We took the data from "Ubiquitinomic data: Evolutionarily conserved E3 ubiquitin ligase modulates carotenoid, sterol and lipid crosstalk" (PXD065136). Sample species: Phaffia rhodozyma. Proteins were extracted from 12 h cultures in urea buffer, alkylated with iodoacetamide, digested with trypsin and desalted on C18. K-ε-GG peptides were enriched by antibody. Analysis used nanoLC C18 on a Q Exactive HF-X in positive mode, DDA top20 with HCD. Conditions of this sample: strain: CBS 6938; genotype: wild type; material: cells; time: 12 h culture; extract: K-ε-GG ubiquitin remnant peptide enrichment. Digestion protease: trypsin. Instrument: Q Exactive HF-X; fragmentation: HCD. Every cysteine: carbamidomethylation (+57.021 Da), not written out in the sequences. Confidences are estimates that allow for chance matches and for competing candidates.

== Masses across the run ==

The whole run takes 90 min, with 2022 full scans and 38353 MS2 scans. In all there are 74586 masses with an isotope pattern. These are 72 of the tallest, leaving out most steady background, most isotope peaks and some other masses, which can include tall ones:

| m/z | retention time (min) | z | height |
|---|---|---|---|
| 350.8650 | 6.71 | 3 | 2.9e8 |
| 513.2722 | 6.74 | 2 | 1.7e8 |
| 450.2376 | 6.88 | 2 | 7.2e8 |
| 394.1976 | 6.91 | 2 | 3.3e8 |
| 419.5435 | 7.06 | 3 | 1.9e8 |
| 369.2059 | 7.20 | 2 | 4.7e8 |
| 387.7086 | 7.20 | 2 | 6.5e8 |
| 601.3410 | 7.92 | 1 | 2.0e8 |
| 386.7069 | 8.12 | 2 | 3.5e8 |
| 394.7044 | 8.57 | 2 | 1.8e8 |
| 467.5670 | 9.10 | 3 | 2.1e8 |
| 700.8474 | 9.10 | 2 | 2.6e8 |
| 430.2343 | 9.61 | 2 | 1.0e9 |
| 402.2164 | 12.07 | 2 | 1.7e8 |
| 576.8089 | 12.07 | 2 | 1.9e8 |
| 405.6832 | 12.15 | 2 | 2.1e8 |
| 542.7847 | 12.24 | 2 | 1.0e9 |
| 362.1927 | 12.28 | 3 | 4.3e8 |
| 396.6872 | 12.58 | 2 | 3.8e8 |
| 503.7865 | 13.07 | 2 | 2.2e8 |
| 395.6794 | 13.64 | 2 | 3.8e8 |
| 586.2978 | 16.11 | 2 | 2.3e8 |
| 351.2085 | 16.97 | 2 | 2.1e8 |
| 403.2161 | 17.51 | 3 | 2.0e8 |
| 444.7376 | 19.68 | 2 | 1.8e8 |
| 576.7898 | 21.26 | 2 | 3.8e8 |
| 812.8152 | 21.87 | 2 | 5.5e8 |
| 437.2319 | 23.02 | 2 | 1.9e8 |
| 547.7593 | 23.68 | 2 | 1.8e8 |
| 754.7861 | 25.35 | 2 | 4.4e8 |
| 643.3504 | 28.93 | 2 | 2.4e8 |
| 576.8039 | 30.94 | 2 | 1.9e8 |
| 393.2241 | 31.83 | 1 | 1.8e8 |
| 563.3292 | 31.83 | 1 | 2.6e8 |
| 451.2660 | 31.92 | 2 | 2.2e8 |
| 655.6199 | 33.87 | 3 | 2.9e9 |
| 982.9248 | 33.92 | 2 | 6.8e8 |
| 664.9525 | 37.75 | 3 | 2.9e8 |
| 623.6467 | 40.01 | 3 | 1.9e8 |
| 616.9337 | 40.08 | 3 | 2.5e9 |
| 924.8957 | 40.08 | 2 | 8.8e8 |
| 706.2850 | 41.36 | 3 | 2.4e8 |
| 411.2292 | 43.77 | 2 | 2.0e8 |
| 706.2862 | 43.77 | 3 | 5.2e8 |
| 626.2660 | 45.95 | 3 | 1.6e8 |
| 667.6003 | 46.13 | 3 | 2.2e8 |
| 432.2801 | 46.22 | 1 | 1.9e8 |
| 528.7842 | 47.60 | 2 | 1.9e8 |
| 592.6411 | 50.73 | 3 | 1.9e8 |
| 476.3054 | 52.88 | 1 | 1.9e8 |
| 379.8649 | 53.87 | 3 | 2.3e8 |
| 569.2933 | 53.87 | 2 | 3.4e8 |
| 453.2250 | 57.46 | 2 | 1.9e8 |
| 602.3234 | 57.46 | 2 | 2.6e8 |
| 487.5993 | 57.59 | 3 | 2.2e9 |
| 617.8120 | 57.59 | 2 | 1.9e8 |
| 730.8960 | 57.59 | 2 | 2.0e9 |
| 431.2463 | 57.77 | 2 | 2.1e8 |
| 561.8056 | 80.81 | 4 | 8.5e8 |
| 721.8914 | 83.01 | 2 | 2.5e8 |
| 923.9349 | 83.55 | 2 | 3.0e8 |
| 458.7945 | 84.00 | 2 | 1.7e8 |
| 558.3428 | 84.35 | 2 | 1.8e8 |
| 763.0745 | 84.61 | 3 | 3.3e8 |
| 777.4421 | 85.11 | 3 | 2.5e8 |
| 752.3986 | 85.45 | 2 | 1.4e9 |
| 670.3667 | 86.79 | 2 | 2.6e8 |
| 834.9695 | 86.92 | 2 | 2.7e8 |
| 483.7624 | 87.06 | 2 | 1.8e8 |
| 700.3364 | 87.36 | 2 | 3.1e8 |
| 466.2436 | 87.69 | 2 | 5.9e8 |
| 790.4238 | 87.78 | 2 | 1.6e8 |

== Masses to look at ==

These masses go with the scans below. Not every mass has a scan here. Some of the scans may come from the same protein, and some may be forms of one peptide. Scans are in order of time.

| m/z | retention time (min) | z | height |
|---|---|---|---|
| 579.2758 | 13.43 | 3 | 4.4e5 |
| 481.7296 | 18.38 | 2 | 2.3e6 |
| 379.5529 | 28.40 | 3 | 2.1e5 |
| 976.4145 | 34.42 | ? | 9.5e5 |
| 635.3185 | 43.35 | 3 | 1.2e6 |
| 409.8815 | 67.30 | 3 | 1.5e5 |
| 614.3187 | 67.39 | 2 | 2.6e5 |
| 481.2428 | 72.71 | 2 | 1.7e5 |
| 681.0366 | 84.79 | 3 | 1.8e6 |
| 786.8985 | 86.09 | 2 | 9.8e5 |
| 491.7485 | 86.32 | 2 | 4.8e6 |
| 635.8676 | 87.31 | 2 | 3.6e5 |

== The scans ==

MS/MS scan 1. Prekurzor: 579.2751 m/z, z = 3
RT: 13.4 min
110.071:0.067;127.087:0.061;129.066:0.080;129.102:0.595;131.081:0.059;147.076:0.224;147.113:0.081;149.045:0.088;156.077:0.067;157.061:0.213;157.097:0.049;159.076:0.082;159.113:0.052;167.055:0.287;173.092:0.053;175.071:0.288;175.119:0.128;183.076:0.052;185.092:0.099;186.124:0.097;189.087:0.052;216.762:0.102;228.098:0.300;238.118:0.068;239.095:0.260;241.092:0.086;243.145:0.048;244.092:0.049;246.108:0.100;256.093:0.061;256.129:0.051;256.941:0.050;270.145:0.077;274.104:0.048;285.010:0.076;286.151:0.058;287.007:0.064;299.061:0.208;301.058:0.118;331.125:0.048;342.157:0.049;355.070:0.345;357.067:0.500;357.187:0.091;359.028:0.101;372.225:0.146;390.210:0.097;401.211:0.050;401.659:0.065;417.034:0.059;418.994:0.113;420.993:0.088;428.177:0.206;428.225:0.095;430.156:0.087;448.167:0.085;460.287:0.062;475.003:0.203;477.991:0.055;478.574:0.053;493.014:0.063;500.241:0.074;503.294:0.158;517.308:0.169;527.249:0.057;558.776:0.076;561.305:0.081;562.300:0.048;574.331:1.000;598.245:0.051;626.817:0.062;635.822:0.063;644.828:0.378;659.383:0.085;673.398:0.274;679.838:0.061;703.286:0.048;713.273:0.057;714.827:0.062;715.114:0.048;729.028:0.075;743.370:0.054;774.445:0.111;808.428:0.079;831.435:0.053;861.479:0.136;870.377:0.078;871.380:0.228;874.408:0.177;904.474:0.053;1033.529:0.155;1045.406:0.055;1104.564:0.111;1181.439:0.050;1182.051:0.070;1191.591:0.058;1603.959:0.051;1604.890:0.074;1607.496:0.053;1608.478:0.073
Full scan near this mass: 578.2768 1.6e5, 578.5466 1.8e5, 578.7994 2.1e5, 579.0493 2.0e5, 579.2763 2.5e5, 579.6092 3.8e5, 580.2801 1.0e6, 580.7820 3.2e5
Explained peaks:
* 147.113 = y1+
* 460.287 = y3+
* 517.308 = y4+
* 574.331 = y5+
* 673.398 = y6+
* 774.445 = y7+
* 861.479 = y8+
* 1033.529 = y10+
* 1104.564 = y11+
* 1191.591 = y12+
* 644.828 = y13++
* 175.071 = b2+
* 246.108 = b3+
* 448.167 = b5+
* 703.286 = b8+
* 129.102 = y1-H2O+
* 635.822 = y13-H2O++
* 157.061 = b2-H2O+
* 228.098 = b3-H2O+
* 430.156 = b5-H2O+
* 1045.406 = b12-H2O+
* 147.076 = a2+
* 238.118 = int(PSA-H2O)
* 244.092 = int(AGD)
* 256.093 = int(ASD-H2O)
* 256.129 = int(PSA)
* 274.104 = int(ASD)
* 331.125 = int(SAGD)
* 357.187 = int(GGK[+114.0429])
* 428.177 = int(PSAGD)
* 428.225 = int(GGK[+114.0429]A)
Peptide: SSASDPSAGDSTVGGK[+114.0429]AK
Confidence: 0.99
Other candidates: none found

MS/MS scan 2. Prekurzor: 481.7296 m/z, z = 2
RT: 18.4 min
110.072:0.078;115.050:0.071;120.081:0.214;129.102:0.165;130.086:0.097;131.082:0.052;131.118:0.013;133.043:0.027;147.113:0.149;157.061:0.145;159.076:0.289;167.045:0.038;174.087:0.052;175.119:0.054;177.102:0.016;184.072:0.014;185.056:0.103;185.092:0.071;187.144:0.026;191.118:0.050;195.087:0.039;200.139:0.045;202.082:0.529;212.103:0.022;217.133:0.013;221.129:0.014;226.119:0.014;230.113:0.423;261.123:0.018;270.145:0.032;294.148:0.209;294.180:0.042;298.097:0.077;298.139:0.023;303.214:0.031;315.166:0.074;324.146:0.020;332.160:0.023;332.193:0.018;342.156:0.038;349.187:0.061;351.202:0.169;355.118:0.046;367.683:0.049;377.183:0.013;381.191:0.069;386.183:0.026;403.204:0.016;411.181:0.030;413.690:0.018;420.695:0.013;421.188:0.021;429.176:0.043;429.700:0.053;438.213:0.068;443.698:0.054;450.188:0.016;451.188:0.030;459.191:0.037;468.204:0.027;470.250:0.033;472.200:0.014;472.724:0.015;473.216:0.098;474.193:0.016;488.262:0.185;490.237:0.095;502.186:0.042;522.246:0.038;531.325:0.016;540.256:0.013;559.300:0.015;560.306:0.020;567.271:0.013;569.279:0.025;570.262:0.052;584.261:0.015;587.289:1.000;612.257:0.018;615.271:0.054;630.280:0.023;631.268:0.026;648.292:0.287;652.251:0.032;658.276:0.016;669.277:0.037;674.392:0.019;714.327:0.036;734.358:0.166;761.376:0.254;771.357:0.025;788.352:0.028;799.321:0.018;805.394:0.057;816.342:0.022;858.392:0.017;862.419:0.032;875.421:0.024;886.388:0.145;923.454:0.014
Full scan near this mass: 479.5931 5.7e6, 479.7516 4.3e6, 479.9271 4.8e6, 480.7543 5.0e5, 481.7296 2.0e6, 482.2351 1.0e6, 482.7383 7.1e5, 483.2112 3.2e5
Explained peaks:
* 147.113 = y1+
* 294.180 = y2+
* 351.202 = y3+
* 488.262 = y4+
* 648.292 = y5+
* 761.376 = y6+
* 381.191 = y6++
* 875.421 = y7+
* 438.213 = y7++
* 202.082 = b2+
* 315.166 = b3+
* 612.257 = b5+
* 669.277 = b6+
* 816.342 = b7+
* 129.102 = y1-H2O+
* 130.086 = y1-NH3+
* 470.250 = y4-H2O+
* 631.268 = y5-NH3+
* 858.392 = y7-NH3+
* 429.700 = y7-NH3++
* 184.072 = b2-H2O+
* 185.056 = b2-NH3+
* 298.139 = b3-NH3+
* 652.251 = b6-NH3+
* 799.321 = b7-NH3+
* 174.087 = a2+
* 584.261 = a5+
* 788.352 = a7+
* 472.724 = p-H2O++
* 473.216 = p-NH3++
* 342.156 = int(HGF)
* 355.118 = int(CHG)
* 411.181 = int(LCH)
* 468.204 = int(LCHG)
* 502.186 = int(CHGF)
* 110.072 = imm H
* 120.081 = imm F
* 133.043 = imm C(cam)
Peptide: SNLCHGFK
Confidence: 0.99
Other candidates: none found

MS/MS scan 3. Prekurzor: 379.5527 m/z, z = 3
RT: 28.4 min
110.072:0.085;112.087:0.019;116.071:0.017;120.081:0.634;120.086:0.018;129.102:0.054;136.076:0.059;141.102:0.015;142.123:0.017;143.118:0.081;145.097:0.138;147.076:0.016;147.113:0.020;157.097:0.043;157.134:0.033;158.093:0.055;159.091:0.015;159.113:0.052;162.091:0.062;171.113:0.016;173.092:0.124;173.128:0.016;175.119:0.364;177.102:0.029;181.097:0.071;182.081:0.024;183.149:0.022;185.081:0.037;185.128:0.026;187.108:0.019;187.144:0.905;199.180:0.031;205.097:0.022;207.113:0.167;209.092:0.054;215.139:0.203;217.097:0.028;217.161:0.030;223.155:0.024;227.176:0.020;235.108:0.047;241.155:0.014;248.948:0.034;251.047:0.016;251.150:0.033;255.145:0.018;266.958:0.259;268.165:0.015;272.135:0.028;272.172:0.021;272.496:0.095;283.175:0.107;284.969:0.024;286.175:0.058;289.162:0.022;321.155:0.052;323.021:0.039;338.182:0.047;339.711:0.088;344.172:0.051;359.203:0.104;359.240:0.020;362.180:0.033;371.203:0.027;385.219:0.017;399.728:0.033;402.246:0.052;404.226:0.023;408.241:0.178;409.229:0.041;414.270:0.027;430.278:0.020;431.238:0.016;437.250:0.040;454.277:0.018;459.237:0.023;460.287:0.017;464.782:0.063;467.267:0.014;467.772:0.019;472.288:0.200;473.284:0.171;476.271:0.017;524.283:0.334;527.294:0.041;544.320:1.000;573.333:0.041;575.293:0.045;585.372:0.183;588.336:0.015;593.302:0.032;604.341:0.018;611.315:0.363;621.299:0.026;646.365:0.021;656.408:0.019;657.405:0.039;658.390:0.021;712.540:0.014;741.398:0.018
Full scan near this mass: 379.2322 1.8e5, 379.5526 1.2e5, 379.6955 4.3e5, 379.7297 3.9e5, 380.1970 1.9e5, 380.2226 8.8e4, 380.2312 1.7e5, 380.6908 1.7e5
Explained peaks:
* 175.119 = y1+
* 409.229 = y3+
* 339.711 = y5++
* 408.241 = y6++
* 272.496 = y6+++
* 464.782 = y7++
* 209.092 = b2+
* 459.237 = b4+
* 158.093 = y1-NH3+
* 399.728 = y6-NH3++
* 181.097 = a2+
* 431.238 = a4+
* 110.072 = imm H
* 112.087 = imm R-NH3
Peptide: [-17.0265]-QPIHIRPHR
Confidence: 0.70
Other candidates: none found
Further peaks fit a co-eluting peptide: TLAALNR (2+), giving b2+ 215.139, b3+ 286.175, y2+ 289.162, y3+ 402.246, y4+ 473.284, y5+ 544.320, y6+ 657.405

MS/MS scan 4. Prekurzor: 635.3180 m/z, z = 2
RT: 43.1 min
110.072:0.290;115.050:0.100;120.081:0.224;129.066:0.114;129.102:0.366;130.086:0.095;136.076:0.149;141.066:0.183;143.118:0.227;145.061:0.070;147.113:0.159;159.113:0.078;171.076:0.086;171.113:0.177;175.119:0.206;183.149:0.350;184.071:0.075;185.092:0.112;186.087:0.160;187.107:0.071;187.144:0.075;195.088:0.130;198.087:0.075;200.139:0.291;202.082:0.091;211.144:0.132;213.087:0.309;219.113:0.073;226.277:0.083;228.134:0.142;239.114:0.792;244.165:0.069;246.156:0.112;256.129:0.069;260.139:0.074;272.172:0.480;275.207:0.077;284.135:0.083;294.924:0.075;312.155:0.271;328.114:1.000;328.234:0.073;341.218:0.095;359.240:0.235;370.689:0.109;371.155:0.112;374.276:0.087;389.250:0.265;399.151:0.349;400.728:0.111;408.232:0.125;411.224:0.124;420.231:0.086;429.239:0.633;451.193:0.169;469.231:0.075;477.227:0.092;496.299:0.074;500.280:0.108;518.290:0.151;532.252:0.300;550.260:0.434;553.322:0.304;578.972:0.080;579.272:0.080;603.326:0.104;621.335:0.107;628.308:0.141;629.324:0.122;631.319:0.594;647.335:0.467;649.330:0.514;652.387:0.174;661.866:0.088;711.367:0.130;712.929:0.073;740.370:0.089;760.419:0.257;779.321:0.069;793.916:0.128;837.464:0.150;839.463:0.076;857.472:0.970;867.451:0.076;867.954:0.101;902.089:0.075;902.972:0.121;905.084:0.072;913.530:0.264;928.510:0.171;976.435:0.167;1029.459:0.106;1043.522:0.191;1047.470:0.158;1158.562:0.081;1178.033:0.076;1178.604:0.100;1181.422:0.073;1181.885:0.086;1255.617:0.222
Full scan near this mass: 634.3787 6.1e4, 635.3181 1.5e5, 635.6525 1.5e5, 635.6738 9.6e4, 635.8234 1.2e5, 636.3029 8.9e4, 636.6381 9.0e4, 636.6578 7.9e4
Explained peaks: no assignments
Peptide: unassigned

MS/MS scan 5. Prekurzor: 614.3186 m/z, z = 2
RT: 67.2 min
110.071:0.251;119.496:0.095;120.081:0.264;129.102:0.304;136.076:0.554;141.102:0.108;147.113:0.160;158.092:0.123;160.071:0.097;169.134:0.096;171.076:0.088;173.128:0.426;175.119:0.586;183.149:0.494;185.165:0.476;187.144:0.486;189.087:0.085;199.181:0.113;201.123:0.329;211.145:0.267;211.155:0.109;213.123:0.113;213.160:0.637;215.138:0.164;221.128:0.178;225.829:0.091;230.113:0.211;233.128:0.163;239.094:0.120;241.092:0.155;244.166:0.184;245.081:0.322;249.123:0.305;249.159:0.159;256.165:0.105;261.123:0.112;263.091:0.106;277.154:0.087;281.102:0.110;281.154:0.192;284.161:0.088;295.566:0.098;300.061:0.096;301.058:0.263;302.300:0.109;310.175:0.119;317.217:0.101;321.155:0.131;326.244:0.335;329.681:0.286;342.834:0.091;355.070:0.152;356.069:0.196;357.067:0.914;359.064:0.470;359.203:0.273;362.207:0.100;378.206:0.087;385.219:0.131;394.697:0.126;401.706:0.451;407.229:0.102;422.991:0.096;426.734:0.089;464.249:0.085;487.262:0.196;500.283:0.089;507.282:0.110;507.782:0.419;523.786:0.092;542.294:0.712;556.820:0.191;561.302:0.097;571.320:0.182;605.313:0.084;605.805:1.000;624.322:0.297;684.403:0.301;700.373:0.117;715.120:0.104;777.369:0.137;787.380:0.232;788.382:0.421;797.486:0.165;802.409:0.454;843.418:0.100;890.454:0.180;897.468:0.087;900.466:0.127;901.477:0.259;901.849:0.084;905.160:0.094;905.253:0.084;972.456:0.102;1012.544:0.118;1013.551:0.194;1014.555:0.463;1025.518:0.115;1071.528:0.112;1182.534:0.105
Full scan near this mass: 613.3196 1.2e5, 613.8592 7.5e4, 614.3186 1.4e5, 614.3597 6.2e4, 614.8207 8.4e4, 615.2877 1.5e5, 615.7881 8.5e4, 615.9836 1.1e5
Explained peaks:
* 175.119 = y1+
* 843.418 = y7+
* 972.456 = y8+
* 1071.528 = y9+
* 385.219 = b3+
* 777.369 = b7+
* 890.454 = b8+
* 158.092 = y1-NH3+
* 321.155 = y2-NH3+
* 605.313 = p-H2O++
* 605.805 = p-NH3++
* 120.081 = imm F
* 136.076 = imm Y
Peptide: RVEFGMGLYR
Confidence: 0.99
Other candidates: none found

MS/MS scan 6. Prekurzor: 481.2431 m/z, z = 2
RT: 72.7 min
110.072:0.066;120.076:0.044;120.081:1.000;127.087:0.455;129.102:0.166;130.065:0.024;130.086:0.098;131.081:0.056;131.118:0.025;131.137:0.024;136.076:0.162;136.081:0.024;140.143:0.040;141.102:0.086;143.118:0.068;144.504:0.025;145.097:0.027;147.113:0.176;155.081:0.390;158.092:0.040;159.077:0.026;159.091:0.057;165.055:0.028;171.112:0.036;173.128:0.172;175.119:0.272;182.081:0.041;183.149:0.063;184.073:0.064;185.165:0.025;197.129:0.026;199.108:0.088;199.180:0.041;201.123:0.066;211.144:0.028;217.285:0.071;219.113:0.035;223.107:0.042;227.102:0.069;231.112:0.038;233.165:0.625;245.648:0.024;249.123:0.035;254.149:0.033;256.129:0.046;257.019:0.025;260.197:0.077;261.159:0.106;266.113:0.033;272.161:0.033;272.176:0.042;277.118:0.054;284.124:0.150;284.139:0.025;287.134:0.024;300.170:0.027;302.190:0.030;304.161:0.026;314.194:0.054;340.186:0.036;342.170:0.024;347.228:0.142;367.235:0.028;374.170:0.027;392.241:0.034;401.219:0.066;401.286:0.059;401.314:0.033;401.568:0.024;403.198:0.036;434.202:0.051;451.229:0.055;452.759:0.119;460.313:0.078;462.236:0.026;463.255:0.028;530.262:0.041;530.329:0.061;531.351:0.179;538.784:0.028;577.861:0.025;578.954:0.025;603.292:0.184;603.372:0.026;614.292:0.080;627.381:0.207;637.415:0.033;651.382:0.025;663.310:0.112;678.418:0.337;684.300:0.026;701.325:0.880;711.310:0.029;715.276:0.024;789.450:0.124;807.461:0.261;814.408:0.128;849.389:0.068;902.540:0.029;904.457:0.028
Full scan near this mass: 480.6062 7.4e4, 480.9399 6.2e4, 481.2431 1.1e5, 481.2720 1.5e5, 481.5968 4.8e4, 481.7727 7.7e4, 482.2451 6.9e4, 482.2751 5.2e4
Explained peaks:
* 175.119 = y1+
* 304.161 = y2+
* 451.229 = y3+
* 614.292 = y4+
* 701.325 = y5+
* 814.408 = y6+
* 261.159 = b2+
* 158.092 = y1-NH3+
* 287.134 = y2-NH3+
* 434.202 = y3-NH3+
* 684.300 = y5-NH3+
* 233.165 = a2+
* 120.081 = imm F
* 136.076 = imm Y
Peptide: FLSYFER
Confidence: 0.99
Other candidates: none found
Further peaks fit a co-eluting peptide: GPEFALSIK (2+), giving y1+ 147.113, b2+ 155.081, y2+ 260.197, b3+ 284.124, y3+ 347.228, y4+ 460.313, y5+ 531.351, y6+ 678.418, y7+ 807.461

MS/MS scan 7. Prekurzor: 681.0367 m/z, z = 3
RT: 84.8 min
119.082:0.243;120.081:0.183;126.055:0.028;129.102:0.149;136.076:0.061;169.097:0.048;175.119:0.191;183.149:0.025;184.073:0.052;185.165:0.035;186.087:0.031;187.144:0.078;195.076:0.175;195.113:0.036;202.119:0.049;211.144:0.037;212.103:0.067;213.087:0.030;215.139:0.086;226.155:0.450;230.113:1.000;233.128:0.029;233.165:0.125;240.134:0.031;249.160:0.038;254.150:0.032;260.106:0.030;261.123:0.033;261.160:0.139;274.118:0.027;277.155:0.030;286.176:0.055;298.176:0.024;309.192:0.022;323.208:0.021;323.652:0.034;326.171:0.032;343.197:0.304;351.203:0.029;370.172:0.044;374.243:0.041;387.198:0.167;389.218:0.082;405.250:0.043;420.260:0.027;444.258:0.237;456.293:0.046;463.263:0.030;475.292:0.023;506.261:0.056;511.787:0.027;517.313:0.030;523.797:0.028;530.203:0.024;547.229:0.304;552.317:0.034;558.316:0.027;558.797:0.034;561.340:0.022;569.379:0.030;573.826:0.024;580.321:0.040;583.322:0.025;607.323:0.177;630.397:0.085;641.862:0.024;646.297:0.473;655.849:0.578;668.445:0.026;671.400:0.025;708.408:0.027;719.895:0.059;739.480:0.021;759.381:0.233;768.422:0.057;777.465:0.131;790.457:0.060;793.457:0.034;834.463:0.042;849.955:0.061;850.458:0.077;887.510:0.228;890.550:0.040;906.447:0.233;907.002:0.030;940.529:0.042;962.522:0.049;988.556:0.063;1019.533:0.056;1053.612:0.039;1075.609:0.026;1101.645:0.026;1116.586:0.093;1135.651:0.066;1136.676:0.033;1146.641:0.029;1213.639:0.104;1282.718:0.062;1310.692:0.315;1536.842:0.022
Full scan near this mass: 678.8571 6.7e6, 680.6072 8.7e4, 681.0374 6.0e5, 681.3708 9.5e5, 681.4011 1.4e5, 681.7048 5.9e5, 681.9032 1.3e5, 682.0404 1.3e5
Explained peaks:
* 175.119 = y1+
* 387.198 = y3+
* 547.229 = y4+
* 274.118 = y4++
* 646.297 = y5+
* 323.652 = y5++
* 759.381 = y6+
* 906.447 = y7+
* 1019.533 = y8+
* 1116.586 = y9+
* 558.797 = y9++
* 1213.639 = y10+
* 607.323 = y10++
* 1310.692 = y11+
* 655.849 = y11++
* 719.895 = y12++
* 768.422 = y13++
* 849.955 = y14++
* 230.113 = b2+
* 343.197 = b3+
* 506.261 = b4+
* 463.263 = b8++
* 511.787 = b9++
* 1135.651 = b10+
* 1282.718 = b11+
* 641.862 = b11++
* 370.172 = y3-NH3+
* 530.203 = y4-NH3+
* 212.103 = b2-H2O+
* 213.087 = b2-NH3+
* 326.171 = b3-NH3+
* 202.119 = a2+
* 183.149 = int(PL-CO)
* 195.113 = int(PP)
* 211.144 = int(PL)
* 226.155 = int(PK)
* 233.128 = int(YP-CO)
* 233.165 = int(LF-CO)
* 249.160 = int(IY-CO)
* 260.106 = int(VC)
* 261.123 = int(YP)
* 261.160 = int(LF)
* 277.155 = int(IY)
* 323.208 = int(PKP)
* 374.243 = int(LFI)
* 389.218 = int(YPK)
* 405.250 = int(PPPL)
* 420.260 = int(PKPP)
* 517.313 = int(PKPPP)
* 552.317 = int(PPPLF)
* 630.397 = int(PKPPPL)
* 120.081 = imm F
* 136.076 = imm Y
* 850.458 = y14++ M+1
Peptide: TQIYPKPPPLFIVCPDR
Confidence: 0.99
Other candidates: none found

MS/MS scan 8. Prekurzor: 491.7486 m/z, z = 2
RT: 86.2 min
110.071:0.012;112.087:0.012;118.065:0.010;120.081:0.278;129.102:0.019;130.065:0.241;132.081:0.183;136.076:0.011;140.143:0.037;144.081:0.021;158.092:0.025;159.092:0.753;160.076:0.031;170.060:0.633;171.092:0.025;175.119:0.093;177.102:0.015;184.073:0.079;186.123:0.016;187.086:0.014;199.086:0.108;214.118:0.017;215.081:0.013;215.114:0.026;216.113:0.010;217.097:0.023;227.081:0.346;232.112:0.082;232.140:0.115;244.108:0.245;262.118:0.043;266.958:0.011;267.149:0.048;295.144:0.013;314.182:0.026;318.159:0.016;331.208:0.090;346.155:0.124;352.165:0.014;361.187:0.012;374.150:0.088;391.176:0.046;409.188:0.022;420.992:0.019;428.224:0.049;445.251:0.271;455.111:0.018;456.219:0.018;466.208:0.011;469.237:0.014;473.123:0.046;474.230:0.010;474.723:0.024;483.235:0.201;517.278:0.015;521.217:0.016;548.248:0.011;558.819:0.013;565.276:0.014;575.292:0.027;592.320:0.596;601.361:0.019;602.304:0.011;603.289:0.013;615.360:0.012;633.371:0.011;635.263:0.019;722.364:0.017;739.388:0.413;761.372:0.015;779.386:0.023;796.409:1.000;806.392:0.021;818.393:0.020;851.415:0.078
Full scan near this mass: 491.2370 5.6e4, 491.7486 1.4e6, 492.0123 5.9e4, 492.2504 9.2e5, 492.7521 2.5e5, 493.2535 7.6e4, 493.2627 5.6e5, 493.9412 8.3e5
Explained peaks:
* 175.119 = y1+
* 232.140 = y2+
* 331.208 = y3+
* 445.251 = y4+
* 592.320 = y5+
* 739.388 = y6+
* 796.409 = y7+
* 244.108 = b2+
* 391.176 = b3+
* 158.092 = y1-NH3+
* 215.114 = y2-NH3+
* 314.182 = y3-NH3+
* 428.224 = y4-NH3+
* 575.292 = y5-NH3+
* 722.364 = y6-NH3+
* 779.386 = y7-NH3+
* 635.263 = b5-NH3+
* 216.113 = a2+
* 483.235 = p-NH3++
* 186.123 = int(NV-CO)
* 214.118 = int(NV)
* 262.118 = int(FN)
* 267.149 = int(FF-CO)
* 295.144 = int(FF)
* 352.165 = int(GFF)
* 361.187 = int(FNV)
* 409.188 = int(FFN)
* 466.208 = int(GFFN)
* 112.087 = imm R-NH3
* 120.081 = imm F
* 159.092 = imm W
Peptide: WGFFNVGR
Confidence: 0.99
Other candidates: none found

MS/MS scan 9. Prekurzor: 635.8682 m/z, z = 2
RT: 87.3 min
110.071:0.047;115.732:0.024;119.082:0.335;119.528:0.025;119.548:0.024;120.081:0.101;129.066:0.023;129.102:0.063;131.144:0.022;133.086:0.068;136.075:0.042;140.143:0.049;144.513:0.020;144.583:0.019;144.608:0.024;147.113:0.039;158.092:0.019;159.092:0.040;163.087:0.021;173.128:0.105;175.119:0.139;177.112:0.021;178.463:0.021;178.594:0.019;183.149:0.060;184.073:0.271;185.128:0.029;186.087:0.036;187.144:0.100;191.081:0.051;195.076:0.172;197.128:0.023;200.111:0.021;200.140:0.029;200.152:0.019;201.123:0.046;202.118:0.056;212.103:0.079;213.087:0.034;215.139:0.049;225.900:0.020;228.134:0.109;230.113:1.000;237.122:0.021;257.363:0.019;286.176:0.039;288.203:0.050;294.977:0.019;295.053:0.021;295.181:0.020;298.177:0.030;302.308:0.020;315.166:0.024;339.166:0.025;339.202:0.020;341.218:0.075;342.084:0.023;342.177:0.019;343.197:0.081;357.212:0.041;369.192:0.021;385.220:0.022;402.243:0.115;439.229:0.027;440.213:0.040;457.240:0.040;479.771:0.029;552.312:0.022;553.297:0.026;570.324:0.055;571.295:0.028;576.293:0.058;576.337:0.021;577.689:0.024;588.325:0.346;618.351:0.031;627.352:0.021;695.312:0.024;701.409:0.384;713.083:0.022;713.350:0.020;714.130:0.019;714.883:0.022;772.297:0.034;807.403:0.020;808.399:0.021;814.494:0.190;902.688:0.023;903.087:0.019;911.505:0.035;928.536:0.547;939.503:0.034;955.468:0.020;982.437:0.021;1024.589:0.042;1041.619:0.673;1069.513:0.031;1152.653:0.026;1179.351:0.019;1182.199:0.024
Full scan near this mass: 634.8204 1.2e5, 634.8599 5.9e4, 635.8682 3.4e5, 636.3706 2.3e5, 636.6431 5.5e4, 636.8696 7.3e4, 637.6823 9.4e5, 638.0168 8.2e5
Explained peaks:
* 175.119 = y1+
* 288.203 = y2+
* 402.243 = y3+
* 588.325 = y4+
* 701.409 = y5+
* 814.494 = y6+
* 928.536 = y7+
* 1041.619 = y8+
* 230.113 = b2+
* 343.197 = b3+
* 457.240 = b4+
* 570.324 = b5+
* 158.092 = y1-NH3+
* 385.220 = y3-NH3+
* 571.295 = y4-NH3+
* 911.505 = y7-NH3+
* 1024.589 = y8-NH3+
* 1152.653 = y9-NH3+
* 212.103 = b2-H2O+
* 213.087 = b2-NH3+
* 439.229 = b4-H2O+
* 440.213 = b4-NH3+
* 552.312 = b5-H2O+
* 553.297 = b5-NH3+
* 202.118 = a2+
* 627.352 = p-NH3++
* 200.140 = int(IN-CO)
* 228.134 = int(IN)
* 341.218 = int(INL)
* 159.092 = imm W
Peptide: TQINLLWNLR
Confidence: 0.99
Other candidates: none found

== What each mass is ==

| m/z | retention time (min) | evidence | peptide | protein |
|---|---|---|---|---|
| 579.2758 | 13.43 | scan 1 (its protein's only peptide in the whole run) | SSASDPSAGDSTVGGK[+114.0429]AK | Exocyst subunit-Sec10p (A0A0F7SQH7) (rests on one peptide) |
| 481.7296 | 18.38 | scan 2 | SNLCHGFK | Mitochondrial/chloroplast ribosomal protein L15/L10 (A0A0F7SFF3) |
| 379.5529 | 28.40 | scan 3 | [-17.0265]-QPIHIRPHR (uncertain) | Mitochondrial/chloroplast ribosomal protein L15/L10 (A0A0F7SFF3), if the peptide is right |
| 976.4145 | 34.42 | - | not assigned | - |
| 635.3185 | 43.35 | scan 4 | not assigned | - |
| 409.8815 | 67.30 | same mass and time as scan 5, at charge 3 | RVEFGMGLYR | Glutathione S-transferase (A0A0F7SRV5) |
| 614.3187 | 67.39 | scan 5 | RVEFGMGLYR | Glutathione S-transferase (A0A0F7SRV5) |
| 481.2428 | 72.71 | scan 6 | FLSYFER | Glutathione S-transferase (A0A0F7SRV5) |
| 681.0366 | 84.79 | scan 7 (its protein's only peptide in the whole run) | TQIYPKPPPLFIVCPDR | ribonuclease Z (A0A0F7SU75) (rests on one peptide) |
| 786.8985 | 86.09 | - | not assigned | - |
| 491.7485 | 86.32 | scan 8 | WGFFNVGR | Mitochondrial/chloroplast ribosomal protein L15/L10 (A0A0F7SFF3) |
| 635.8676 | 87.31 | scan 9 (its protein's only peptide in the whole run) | TQINLLWNLR | O-acetyltransferase (A0A0F7SU93) (rests on one peptide) |

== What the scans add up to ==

- Scans 2 and 8: 2 peptides of Mitochondrial/chloroplast ribosomal protein L15/L10 (A0A0F7SFF3, Phaffia rhodozyma). These scans cover residues 98-105 and 139-146 of its 260 residues. Scan 3 may belong here too.
- Scans 5 and 6: 2 peptides of Glutathione S-transferase (A0A0F7SRV5, Phaffia rhodozyma). These scans cover residues 158-164 and 233-242 of its 260 residues.